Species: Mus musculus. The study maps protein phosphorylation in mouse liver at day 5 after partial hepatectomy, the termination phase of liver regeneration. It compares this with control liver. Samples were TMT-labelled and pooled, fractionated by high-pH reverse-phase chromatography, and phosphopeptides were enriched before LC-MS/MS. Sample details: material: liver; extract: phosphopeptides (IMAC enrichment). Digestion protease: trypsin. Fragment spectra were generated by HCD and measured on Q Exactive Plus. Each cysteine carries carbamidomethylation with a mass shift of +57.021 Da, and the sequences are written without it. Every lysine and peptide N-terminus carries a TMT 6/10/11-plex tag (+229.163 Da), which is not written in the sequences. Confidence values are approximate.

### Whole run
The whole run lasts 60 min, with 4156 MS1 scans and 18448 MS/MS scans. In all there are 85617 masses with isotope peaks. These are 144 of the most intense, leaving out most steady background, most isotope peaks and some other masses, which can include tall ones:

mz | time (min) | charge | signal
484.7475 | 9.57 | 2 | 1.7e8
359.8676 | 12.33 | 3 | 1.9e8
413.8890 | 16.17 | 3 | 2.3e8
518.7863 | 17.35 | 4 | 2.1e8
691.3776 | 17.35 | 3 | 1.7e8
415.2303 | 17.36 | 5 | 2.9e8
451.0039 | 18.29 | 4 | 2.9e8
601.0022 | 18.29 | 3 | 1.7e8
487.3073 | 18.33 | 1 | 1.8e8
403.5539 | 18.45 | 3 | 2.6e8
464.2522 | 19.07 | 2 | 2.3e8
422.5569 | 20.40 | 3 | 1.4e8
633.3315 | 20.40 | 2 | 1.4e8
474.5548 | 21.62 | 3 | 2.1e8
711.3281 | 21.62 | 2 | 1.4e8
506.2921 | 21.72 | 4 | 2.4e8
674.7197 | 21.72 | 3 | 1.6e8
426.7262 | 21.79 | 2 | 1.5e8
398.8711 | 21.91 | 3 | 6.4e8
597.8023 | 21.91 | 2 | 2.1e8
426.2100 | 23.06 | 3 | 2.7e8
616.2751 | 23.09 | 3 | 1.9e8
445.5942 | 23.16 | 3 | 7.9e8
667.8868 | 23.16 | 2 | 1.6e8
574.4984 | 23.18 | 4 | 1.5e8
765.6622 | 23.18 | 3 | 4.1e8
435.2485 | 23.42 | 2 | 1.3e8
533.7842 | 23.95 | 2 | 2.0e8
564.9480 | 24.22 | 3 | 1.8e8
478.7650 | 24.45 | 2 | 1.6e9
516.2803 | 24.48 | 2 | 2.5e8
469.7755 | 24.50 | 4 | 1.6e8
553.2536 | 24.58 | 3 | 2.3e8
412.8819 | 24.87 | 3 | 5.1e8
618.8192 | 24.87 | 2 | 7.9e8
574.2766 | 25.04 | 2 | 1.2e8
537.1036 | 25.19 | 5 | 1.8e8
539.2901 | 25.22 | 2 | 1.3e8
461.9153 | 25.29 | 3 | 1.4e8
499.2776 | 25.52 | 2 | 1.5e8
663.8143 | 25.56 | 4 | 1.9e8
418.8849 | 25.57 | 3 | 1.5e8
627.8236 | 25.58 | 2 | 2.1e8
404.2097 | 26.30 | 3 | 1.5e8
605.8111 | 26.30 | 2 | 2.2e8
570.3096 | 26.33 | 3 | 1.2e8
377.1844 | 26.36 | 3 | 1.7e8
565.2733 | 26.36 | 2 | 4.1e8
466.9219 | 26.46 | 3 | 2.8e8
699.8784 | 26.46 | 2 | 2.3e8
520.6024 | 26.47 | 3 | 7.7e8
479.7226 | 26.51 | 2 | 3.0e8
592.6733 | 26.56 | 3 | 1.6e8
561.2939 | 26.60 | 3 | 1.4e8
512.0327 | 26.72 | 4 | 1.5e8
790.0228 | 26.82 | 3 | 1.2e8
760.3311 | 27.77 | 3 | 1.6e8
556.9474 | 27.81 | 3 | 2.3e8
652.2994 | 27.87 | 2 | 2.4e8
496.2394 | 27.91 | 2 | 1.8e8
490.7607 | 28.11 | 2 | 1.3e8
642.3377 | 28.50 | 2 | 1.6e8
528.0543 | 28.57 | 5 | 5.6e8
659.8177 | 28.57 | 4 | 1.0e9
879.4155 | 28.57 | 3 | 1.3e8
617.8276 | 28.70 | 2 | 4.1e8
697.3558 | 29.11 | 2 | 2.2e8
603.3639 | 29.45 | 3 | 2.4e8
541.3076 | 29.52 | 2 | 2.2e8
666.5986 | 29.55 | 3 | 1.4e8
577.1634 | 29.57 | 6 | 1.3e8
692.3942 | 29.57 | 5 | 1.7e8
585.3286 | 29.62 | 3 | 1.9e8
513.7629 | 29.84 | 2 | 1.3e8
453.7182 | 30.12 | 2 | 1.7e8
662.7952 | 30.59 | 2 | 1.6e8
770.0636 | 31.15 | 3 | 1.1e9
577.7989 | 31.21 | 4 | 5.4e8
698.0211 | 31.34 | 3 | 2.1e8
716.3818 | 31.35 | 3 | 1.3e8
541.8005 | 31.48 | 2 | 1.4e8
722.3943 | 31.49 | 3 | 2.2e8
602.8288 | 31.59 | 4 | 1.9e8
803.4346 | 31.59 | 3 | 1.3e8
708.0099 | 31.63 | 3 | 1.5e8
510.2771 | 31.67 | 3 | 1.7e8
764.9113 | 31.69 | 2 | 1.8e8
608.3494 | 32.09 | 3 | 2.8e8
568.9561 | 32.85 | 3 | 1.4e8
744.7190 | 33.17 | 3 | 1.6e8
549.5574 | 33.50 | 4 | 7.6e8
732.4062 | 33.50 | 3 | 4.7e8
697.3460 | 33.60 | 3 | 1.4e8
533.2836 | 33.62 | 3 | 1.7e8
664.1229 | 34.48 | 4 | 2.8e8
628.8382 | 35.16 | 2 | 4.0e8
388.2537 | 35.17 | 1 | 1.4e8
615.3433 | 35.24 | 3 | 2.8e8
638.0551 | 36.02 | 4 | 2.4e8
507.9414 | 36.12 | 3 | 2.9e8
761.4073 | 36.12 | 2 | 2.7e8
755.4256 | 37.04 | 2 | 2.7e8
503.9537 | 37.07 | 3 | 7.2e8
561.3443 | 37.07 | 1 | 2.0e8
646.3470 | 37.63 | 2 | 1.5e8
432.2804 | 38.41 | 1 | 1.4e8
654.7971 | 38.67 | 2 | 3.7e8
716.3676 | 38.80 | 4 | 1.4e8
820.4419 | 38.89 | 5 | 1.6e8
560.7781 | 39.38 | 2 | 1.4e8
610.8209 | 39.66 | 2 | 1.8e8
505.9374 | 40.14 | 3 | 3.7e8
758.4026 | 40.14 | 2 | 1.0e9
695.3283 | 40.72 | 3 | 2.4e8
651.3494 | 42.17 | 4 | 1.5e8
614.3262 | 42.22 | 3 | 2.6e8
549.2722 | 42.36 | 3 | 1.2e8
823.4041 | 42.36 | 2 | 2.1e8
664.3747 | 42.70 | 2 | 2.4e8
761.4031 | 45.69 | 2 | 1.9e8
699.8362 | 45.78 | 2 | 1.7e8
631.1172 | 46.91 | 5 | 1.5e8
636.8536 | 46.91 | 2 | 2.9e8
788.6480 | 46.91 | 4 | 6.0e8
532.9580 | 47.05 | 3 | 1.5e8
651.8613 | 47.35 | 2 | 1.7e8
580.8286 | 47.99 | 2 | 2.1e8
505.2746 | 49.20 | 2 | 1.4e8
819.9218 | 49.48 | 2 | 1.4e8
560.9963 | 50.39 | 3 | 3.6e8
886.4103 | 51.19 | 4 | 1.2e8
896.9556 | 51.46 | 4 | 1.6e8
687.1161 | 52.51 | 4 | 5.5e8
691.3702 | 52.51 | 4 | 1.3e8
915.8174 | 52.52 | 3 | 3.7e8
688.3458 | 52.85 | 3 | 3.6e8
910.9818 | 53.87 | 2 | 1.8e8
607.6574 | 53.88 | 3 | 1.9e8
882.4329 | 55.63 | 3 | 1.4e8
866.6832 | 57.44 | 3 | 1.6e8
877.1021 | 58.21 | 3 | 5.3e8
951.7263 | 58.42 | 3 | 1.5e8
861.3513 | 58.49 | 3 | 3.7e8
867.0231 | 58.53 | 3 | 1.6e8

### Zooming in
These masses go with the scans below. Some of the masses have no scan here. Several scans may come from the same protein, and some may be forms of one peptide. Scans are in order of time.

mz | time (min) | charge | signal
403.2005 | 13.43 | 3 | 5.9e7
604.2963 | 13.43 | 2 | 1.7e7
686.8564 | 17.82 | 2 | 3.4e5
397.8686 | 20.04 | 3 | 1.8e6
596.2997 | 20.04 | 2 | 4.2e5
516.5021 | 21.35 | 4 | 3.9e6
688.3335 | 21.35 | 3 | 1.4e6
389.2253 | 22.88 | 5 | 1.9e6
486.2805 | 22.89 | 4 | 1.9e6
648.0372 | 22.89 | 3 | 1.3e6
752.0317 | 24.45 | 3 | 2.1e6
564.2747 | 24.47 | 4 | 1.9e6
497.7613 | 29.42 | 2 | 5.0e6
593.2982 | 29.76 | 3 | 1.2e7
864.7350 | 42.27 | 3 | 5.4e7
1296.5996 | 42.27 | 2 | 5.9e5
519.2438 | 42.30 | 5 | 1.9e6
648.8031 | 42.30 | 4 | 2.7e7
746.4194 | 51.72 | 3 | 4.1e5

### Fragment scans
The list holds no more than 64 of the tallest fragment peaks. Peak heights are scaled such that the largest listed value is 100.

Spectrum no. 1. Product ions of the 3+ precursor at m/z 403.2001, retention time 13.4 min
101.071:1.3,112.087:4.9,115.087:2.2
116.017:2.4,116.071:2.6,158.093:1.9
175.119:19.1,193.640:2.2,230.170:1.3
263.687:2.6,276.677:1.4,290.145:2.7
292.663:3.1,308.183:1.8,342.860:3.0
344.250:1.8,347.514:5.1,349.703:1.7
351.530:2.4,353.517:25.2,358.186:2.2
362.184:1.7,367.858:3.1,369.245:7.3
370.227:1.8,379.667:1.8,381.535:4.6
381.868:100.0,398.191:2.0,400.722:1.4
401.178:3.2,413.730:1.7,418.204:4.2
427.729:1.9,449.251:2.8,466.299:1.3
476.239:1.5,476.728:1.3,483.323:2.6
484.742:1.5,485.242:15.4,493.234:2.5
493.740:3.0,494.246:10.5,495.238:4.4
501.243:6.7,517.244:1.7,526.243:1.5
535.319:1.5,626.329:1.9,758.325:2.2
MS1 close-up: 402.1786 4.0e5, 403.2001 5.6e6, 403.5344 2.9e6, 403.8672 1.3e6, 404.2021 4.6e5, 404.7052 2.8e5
Candidates, best first:
* RPCM(+15.99)QDR, probability 90%
From: Cytochrome P450 2C50 (Cyp2c50, Q91X77) (or a close relative)
Peak identities: imm. Q at 101.071; imm. R-NH3 at 112.087; y1-NH3 at 158.093; y1 at 175.119; b1^2+ at 193.640; whole tag at 230.170; y2 at 290.145; parent-CH4SO^3+ at 381.868; y3-NH3 at 401.178; y3 at 418.204; b2-NH3 at 466.299; b2 at 483.323; y4-CH4SO at 501.243; b6^2+ at 517.244; b3-NH3 at 626.329; y6-CH4SO at 758.325

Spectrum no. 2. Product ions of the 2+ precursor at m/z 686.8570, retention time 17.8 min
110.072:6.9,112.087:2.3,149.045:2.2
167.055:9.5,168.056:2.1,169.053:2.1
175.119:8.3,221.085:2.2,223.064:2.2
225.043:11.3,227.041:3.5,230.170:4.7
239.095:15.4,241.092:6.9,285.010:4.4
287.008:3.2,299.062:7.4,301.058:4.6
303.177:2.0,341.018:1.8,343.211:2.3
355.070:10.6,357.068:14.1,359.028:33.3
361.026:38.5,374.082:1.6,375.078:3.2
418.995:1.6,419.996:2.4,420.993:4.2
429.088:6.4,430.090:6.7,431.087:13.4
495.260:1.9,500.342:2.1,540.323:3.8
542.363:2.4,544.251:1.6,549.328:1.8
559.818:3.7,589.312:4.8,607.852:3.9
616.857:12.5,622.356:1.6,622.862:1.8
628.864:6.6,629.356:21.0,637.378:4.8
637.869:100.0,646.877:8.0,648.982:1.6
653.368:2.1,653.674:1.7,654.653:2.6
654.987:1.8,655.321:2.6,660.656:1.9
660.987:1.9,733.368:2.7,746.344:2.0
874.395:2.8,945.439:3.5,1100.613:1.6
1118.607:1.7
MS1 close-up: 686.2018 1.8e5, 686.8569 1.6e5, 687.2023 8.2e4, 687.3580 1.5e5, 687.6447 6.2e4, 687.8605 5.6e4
Candidates, best first:
* VGRPHSS(+79.97)PAR, probability 65%
* VGRPHS(+79.97)SPAR, probability 20%
The fragments leave the site open.
From: T-complex protein 11-like protein 1 (Tcp11l1, Q8BTG3)
Peak identities (best match): imm. H at 110.072; imm. R-NH3 at 112.087; y1 at 175.119; whole tag at 230.170; y3 at 343.211; b3 at 542.363; parent-H3PO4^2+ at 637.869; y7-H3PO4 at 733.368; b9-H3PO4 at 1100.613

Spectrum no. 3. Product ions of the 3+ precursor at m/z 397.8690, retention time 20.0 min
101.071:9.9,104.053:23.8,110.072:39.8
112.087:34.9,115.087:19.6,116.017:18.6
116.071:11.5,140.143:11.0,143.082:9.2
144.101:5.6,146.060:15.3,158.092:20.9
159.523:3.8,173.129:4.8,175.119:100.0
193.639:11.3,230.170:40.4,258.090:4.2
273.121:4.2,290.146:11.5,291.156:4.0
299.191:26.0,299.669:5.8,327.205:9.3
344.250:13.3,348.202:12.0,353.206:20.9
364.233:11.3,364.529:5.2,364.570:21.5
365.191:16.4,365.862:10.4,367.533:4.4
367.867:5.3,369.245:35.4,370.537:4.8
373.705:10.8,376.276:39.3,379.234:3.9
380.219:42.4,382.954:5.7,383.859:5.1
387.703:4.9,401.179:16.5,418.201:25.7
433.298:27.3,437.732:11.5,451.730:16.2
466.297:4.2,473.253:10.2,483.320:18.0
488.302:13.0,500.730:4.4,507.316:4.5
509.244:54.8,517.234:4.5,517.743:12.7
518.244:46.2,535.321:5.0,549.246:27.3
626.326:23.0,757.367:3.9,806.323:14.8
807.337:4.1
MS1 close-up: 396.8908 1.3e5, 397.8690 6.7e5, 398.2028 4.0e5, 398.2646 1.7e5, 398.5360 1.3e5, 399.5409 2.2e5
Compared with scan 1, this peptide measures about 15.99 Da lighter. Recurring here: scan 1's b1^2+, b2, y1, y2 and y3. Moved by the same mass, divided by the ion's charge: that scan's b6^2+ to 509.244.
Candidates, best first:
* RPCMQDR, probability 99%
From: Cytochrome P450 2C50 (Cyp2c50, Q91X77) (or a close relative)
Peak identities: imm. Q at 101.071; imm. M at 104.053; imm. R-NH3 at 112.087; y1-NH3 at 158.092; y1 at 175.119; b1^2+ at 193.639; whole tag at 230.170; y2-NH3 at 273.121; y2 at 290.146; b4^2+ at 387.703; y3-NH3 at 401.179; y3 at 418.201; b5^2+ at 451.730; b2-NH3 at 466.297; b2 at 483.320; b6-NH3^2+ at 500.730; b6^2+ at 509.244; y4 at 549.246; b3-NH3 at 626.326; b4-NH3 at 757.367; y6 at 806.323

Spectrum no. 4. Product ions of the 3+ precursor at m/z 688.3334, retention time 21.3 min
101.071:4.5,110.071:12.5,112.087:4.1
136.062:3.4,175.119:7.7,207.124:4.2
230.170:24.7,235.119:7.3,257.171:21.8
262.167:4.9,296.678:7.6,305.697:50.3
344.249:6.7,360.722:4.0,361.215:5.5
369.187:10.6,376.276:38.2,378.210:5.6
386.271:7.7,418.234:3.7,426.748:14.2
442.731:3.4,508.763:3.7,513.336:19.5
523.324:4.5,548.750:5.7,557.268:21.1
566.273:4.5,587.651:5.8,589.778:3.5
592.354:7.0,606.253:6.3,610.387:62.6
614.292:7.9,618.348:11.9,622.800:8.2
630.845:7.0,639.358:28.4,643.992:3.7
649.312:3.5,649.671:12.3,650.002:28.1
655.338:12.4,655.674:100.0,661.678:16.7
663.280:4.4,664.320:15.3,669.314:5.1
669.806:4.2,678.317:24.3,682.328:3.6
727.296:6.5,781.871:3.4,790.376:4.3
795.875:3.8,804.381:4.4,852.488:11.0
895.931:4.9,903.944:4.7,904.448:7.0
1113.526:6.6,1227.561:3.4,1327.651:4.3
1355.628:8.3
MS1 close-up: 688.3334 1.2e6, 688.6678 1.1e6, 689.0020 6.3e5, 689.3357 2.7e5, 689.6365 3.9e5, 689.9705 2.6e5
Candidates, best first:
* RHS(+79.97)YENDGGQPHK, probability 99%
From: Nuclear cap-binding protein subunit 1 (Ncbp1, Q3UYV9)
Peak identities: imm. Q at 101.071; imm. H at 110.071; imm. R-NH3 at 112.087; internal-PH-CO at 207.124; whole tag at 230.170; internal-PH at 235.119; y2^2+ at 257.171; b2^2+ at 262.167; b3-H3PO4^2+ at 296.678; y3^2+ at 305.697; y4-NH3^2+ at 361.215; y1 at 376.276; b4-H3PO4^2+ at 378.210; b1 at 386.271; y6-NH3^2+ at 418.234; y6^2+ at 426.748; b5-H3PO4^2+ at 442.731; y2 at 513.336; b2 at 523.324; b7-H3PO4^2+ at 557.268; b3-H3PO4 at 592.354; b7^2+ at 606.253; y3 at 610.387; b9-H3PO4^2+ at 614.292; parent-H3PO4^3+ at 655.674; b9^2+ at 663.280; b10-H3PO4^2+ at 678.317; parent-H2O^3+ at 682.328; y12-H3PO4^2+ at 790.376; y6 at 852.488; b7-H3PO4 at 1113.526; b9-H3PO4 at 1227.561; b10-H3PO4 at 1355.628

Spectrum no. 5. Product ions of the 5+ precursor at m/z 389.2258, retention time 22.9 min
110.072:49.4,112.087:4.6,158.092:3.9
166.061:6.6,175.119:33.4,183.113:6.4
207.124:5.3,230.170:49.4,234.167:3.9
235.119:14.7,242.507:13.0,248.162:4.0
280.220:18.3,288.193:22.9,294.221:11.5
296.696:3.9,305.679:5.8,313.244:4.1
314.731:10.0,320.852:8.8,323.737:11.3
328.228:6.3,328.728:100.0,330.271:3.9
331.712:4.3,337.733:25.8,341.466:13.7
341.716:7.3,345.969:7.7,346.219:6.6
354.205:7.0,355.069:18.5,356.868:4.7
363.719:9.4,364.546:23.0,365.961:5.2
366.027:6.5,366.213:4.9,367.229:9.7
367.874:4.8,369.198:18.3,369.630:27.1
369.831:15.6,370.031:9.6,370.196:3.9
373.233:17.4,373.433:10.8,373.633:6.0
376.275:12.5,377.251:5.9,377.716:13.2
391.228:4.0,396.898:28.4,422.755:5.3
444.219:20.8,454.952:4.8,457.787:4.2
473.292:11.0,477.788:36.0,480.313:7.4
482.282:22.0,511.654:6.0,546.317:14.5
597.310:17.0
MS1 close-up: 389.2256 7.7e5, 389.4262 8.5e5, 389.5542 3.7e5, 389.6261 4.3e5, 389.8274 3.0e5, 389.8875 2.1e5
Candidates, best first:
* KS(+79.97)PHKDLGHR, probability 99%
From: UBX domain-containing protein 7 (Ubxn7, Q6P5G6)
Peak identities: imm. H at 110.072; imm. R-NH3 at 112.087; y1-NH3 at 158.092; y1 at 175.119; internal-PH-CO at 207.124; whole tag at 230.170; internal-PH at 235.119; b1^2+ at 294.221; b2-H3PO4^2+ at 328.728; y7^3+ at 364.546; y3 at 369.198; parent-H3PO4^5+ at 369.630; parent-H3PO4^5+ M+1 at 369.831; parent-H3PO4^5+ M+2 at 370.031; b3-H3PO4^2+ at 377.251; b2^2+ at 377.716; y8^3+ at 396.898; internal-KD at 473.292; y6^2+ at 477.788; y4 at 482.282; y7^2+ at 546.317; y5 at 597.310

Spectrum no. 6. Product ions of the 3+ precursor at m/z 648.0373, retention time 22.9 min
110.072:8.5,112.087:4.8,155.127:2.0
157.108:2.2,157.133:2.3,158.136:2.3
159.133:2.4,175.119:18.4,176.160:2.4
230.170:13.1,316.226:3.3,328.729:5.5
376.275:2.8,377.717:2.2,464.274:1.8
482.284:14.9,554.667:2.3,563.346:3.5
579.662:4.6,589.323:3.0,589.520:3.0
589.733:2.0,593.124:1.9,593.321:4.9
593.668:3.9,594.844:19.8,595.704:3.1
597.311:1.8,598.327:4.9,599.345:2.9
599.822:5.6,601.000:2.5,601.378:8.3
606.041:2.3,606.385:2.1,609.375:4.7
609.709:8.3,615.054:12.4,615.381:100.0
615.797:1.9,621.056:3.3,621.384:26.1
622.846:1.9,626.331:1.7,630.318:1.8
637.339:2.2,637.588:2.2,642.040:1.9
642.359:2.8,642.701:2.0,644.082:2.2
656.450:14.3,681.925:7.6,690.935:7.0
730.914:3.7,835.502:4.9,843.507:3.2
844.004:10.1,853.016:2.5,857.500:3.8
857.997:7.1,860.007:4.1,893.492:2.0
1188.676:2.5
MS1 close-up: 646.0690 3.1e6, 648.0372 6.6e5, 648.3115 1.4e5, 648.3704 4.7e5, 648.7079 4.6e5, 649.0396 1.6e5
The same neutral mass as scan 5, in a different charge state and at about the same time. Shared peaks include that scan's b2^2+, y1, y4 and y5.
Candidates, best first:
* KS(+79.97)PHKDLGHR, probability 90%
From: UBX domain-containing protein 7 (Ubxn7, Q6P5G6)
Peak identities: imm. H at 110.072; imm. R-NH3 at 112.087; y1-H2O at 157.108; y1 at 175.119; whole tag at 230.170; b2-H3PO4^2+ at 328.729; b2^2+ at 377.717; y4-H2O at 464.274; y4 at 482.284; y8^2+ at 594.844; y5 at 597.311; parent-H3PO4^3+ at 615.381; parent-H2O^3+ at 642.040; parent-NH3^3+ at 642.359; b2-H3PO4 at 656.450; b6-H3PO4^2+ at 681.925; b6^2+ at 730.914; b9-H3PO4^2+ at 835.502; y8 at 1188.676

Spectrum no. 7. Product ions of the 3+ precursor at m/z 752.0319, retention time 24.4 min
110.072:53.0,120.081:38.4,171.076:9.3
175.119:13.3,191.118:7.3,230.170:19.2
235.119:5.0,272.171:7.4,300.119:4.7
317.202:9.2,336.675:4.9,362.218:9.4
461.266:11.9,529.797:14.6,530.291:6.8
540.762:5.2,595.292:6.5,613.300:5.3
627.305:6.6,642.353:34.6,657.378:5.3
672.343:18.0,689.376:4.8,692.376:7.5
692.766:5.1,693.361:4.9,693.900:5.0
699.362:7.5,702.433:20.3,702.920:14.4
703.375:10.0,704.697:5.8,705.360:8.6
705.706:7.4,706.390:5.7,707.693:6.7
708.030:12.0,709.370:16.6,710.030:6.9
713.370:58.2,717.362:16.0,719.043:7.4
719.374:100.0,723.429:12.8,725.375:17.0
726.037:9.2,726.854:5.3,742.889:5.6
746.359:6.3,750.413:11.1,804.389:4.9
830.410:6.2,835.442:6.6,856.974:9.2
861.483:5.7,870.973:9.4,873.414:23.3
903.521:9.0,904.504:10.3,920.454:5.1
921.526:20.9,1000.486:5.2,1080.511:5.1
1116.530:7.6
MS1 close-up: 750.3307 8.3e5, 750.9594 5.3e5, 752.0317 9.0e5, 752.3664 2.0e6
Candidates, best first:
* SPSSESS(+79.97)PQHPTPPTRPR, probability 98%
From: Dual specificity mitogen-activated protein kinase kinase 7 (Map2k7, Q8CE90)
Peak identities: imm. H at 110.072; y1 at 175.119; whole tag at 230.170; internal-HP at 235.119; y2 at 272.171; b1 at 317.202; y6^2+ at 362.218; y8^2+ at 461.266; y9^2+ at 529.797; y11^2+ at 642.353; b5 at 717.362; parent-H3PO4^3+ at 719.374; y6 at 723.429; parent-NH3^3+ at 746.359; b6 at 804.389; b7-H3PO4 at 873.414; y8-H2O at 903.521; y8-NH3 at 904.504; y17-H3PO4^2+ at 920.454; y8 at 921.526

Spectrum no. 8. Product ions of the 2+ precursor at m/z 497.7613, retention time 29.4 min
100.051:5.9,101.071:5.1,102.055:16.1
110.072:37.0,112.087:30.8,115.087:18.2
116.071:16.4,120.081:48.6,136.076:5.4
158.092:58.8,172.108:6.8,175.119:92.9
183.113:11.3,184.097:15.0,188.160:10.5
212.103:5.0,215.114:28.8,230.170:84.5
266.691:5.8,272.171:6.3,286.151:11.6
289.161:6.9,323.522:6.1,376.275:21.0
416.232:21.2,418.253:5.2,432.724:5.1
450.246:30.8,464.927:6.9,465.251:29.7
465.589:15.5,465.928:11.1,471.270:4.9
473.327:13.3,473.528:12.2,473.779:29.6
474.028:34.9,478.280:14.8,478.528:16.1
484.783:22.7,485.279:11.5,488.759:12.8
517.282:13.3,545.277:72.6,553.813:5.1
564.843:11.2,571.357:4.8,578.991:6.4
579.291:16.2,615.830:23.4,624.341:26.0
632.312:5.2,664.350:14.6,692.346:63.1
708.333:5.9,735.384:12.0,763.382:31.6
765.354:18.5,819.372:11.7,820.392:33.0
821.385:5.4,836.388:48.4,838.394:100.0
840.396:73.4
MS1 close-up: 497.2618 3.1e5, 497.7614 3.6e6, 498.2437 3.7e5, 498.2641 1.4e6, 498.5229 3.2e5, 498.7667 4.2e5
Candidates, best first:
* GEEFAGR, probability 99%
From: Cytochrome P450 2C50 (Cyp2c50, Q91X77) (or a close relative)
Peak identities: imm. E at 102.055; imm. R-NH3 at 112.087; imm. F at 120.081; y1-NH3 at 158.092; y1 at 175.119; y2-NH3 at 215.114; whole tag at 230.170; y3-NH3 at 286.151; b2 at 416.232; y4 at 450.246; parent-H2O^2+ at 488.759; a3 at 517.282; b3 at 545.277; y5 at 579.291; a4 at 664.350; b4 at 692.346; y6 at 708.333; a5 at 735.384; b5 at 763.382

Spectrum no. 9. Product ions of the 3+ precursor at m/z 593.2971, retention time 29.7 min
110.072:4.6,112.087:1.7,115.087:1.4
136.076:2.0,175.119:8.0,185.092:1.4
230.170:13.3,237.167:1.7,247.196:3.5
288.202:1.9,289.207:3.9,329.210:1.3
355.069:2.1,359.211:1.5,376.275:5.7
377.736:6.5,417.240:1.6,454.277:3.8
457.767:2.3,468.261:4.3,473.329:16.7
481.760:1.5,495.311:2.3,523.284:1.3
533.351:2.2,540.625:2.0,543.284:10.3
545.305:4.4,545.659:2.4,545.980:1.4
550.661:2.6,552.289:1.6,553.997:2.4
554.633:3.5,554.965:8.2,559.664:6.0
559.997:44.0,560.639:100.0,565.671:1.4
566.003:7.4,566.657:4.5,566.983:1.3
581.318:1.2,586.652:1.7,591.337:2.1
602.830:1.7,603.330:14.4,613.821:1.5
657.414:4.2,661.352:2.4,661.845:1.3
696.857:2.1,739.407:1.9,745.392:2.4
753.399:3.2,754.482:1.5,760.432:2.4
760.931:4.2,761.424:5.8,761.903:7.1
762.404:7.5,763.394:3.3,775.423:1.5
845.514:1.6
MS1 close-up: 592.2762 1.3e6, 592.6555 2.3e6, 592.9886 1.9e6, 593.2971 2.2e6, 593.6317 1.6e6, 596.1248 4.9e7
Candidates, best first:
* ELGSESTRHPS(+79.97)LR, probability 75%
* another sequence or form, probability 25%
From: [F-actin]-monooxygenase MICAL3 (Mical3, Q8CJ19), if the peptide is right
Peak identities: imm. H at 110.072; imm. R-NH3 at 112.087; y1 at 175.119; whole tag at 230.170; y2 at 288.202; b1 at 359.211; y4-H3PO4 at 454.277; y8-H3PO4^2+ at 468.261; parent-H3PO4^3+ at 560.639; y5-H3PO4 at 591.337; b9^2+ at 613.821; y12-H3PO4^2+ at 661.352; b11-H3PO4^2+ at 696.857; b5 at 745.392; b12-H3PO4^2+ at 753.399

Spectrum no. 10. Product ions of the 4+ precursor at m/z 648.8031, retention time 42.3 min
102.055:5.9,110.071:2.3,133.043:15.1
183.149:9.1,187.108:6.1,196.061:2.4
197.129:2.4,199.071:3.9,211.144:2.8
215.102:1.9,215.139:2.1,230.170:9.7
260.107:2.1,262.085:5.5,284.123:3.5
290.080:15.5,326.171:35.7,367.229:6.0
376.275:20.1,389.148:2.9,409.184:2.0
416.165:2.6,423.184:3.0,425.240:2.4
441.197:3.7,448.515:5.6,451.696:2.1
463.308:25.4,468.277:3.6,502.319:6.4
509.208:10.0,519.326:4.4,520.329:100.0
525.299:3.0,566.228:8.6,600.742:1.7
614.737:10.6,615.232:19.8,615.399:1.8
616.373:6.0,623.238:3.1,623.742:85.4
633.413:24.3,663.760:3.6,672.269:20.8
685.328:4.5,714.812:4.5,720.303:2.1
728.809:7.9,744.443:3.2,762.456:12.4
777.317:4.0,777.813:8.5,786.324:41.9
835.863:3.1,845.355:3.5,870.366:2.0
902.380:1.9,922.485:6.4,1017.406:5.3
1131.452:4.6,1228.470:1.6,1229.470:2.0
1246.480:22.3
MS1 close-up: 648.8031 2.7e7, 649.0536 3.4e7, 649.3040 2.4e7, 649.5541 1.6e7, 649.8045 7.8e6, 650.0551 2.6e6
Candidates, best first:
* HTGCCGDNDPIDVCEIGSK, probability 99%
From: Inorganic pyrophosphatase (Ppa1, Q9D819)
Peak identities: imm. E at 102.055; imm. H at 110.071; imm. C(cam) at 133.043; internal-PI-CO at 183.149; internal-DV-CO at 187.108; internal-PI at 211.144; internal-DV at 215.102; whole tag at 230.170; internal-VC at 260.107; internal-CE-CO at 262.085; internal-CE at 290.080; internal-DPI at 326.171; b1 at 367.229; y1 at 376.275; internal-VCE at 389.148; b5^2+ at 423.184; internal-PIDV at 425.240; internal-DPID at 441.197; b6^2+ at 451.696; y2 at 463.308; b2 at 468.277; y3-H2O at 502.319; b7^2+ at 509.208; y3 at 520.329; b3 at 525.299; b8^2+ at 566.228; b9-H2O^2+ at 614.737; b9-NH3^2+ at 615.232; y4-H2O at 615.399; b9^2+ at 623.742; y4 at 633.413; b10-NH3^2+ at 663.760; b10^2+ at 672.269; b4 at 685.328; b11-NH3^2+ at 720.303; b11^2+ at 728.809; y5-H2O at 744.443; y5 at 762.456; b12-H2O^2+ at 777.317; b12-NH3^2+ at 777.813; b12^2+ at 786.324; b13^2+ at 835.863; b5 at 845.355; b6 at 902.380; y6 at 922.485; b7 at 1017.406; b8 at 1131.452; b9-H2O at 1228.470; b9-H2O M+1 at 1229.470; b9 at 1246.480

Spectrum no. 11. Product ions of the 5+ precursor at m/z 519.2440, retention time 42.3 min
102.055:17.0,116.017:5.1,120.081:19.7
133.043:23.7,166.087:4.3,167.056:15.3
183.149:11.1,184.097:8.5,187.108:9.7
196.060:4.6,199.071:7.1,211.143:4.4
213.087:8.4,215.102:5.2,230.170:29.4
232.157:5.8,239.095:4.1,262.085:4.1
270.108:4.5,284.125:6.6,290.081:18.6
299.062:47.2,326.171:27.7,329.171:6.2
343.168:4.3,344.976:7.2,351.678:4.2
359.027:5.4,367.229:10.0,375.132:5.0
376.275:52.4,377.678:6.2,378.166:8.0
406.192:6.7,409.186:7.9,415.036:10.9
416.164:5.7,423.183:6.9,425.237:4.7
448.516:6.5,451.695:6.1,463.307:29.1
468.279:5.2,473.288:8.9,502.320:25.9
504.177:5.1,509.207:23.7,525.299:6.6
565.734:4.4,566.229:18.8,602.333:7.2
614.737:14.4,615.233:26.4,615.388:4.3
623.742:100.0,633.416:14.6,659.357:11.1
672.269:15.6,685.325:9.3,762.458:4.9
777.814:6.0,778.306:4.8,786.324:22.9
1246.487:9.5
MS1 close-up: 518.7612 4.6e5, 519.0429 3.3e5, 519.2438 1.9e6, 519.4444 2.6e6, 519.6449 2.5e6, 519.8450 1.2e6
Same neutral mass as scan 10, at another charge and at about the same time. The peaks in common include that scan's b9, b9^2+, b10^2+, b12^2+, y1, y2, y4 and y5.
Candidates, best first:
* HTGCCGDNDPIDVCEIGSK, probability 99%
From: Inorganic pyrophosphatase (Ppa1, Q9D819)
Peak identities: imm. E at 102.055; imm. C(cam) at 133.043; internal-PI-CO at 183.149; internal-DV-CO at 187.108; internal-PI at 211.143; internal-DP at 213.087; internal-DV at 215.102; whole tag at 230.170; y2^2+ at 232.157; internal-CE-CO at 262.085; internal-CE at 290.081; internal-DPI at 326.171; b4^2+ at 343.168; b1 at 367.229; internal-DVC at 375.132; y1 at 376.275; b5^2+ at 423.183; internal-PIDV at 425.237; b6^2+ at 451.695; y2 at 463.307; b2 at 468.279; y3-H2O at 502.320; internal-DVCE at 504.177; b7^2+ at 509.207; b3 at 525.299; b8^2+ at 566.229; b9-H2O^2+ at 614.737; b9-NH3^2+ at 615.233; b9^2+ at 623.742; y4 at 633.416; b10^2+ at 672.269; b4 at 685.325; y5 at 762.458; b12-NH3^2+ at 777.814; b12^2+ at 786.324; b9 at 1246.487

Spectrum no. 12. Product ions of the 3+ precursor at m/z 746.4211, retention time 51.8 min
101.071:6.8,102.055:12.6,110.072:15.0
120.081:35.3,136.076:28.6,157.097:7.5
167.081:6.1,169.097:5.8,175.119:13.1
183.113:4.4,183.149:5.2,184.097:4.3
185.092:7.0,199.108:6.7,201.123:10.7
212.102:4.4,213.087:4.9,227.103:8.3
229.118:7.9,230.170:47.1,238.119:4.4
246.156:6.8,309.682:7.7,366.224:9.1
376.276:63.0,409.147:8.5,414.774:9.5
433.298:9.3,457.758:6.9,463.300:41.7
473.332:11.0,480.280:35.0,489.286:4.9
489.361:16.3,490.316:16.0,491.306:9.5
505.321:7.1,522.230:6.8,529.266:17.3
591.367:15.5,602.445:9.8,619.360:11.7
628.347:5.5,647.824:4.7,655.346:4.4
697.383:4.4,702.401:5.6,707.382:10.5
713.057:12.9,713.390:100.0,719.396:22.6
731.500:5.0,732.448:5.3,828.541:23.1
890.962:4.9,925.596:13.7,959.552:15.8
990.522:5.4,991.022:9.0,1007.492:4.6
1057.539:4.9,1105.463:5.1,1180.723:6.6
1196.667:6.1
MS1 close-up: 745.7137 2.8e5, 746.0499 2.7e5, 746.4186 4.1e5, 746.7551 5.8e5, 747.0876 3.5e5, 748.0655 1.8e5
Candidates, best first:
* RYS(+79.97)LIDPASPPELLK, probability 90%
From: CAP-Gly domain-containing linker protein 2 (Clip2, Q9Z0H8)
Peak identities: imm. E at 102.055; imm. Y at 136.076; whole tag at 230.170; b3-H3PO4^2+ at 309.682; b4-H3PO4^2+ at 366.224; y1 at 376.276; y5^2+ at 414.774; y6^2+ at 463.300; b6-H3PO4^2+ at 480.280; y2 at 489.361; b6^2+ at 529.266; y3 at 602.445; b9-H2O^2+ at 647.824; y5 at 828.541; y6 at 925.596; b6-H3PO4 at 959.552; b6 at 1057.539; y9 at 1180.723

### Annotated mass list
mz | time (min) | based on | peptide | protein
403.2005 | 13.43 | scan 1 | RPCM(+15.99)QDR | Cyp2c50 (or a close relative)
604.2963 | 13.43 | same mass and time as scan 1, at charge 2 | RPCM(+15.99)QDR | Cyp2c50 (or a close relative)
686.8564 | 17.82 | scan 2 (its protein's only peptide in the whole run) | VGRPHSS(+79.97)PAR (site uncertain) | Tcp11l1 (rests on one peptide)
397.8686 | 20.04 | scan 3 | RPCMQDR | Cyp2c50 (or a close relative)
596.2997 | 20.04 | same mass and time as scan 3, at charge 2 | RPCMQDR | Cyp2c50 (or a close relative)
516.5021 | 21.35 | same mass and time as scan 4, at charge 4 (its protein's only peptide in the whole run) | RHS(+79.97)YENDGGQPHK | Ncbp1 (rests on one peptide)
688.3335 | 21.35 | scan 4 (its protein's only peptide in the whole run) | RHS(+79.97)YENDGGQPHK | Ncbp1 (rests on one peptide)
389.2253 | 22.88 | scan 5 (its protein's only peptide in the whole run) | KS(+79.97)PHKDLGHR | Ubxn7 (rests on one peptide)
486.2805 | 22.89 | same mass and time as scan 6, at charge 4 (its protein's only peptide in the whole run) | KS(+79.97)PHKDLGHR | Ubxn7 (rests on one peptide)
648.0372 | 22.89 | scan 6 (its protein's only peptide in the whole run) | KS(+79.97)PHKDLGHR | Ubxn7 (rests on one peptide)
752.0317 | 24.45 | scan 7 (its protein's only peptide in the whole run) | SPSSESS(+79.97)PQHPTPPTRPR | Map2k7 (rests on one peptide)
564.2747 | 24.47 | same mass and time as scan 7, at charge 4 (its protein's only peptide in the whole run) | SPSSESS(+79.97)PQHPTPPTRPR | Map2k7 (rests on one peptide)
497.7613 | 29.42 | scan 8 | GEEFAGR | Cyp2c50 (or a close relative)
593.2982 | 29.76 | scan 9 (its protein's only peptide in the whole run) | ELGSESTRHPS(+79.97)LR (uncertain) | Mical3, if the peptide is right (rests on one peptide)
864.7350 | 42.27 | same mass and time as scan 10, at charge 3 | HTGCCGDNDPIDVCEIGSK | Ppa1
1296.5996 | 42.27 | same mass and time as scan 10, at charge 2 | HTGCCGDNDPIDVCEIGSK | Ppa1
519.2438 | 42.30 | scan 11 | HTGCCGDNDPIDVCEIGSK | Ppa1
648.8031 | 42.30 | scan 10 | HTGCCGDNDPIDVCEIGSK | Ppa1
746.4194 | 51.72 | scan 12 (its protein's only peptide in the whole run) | RYS(+79.97)LIDPASPPELLK | Clip2 (rests on one peptide)

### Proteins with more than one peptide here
- Scans 1, 3 and 8: 2 peptides of Cytochrome P450 2C50 (Cyp2c50, Q91X77). These scans cover residues 91-97 and 336-342 of its 490 residues. Each could also come from a close relative.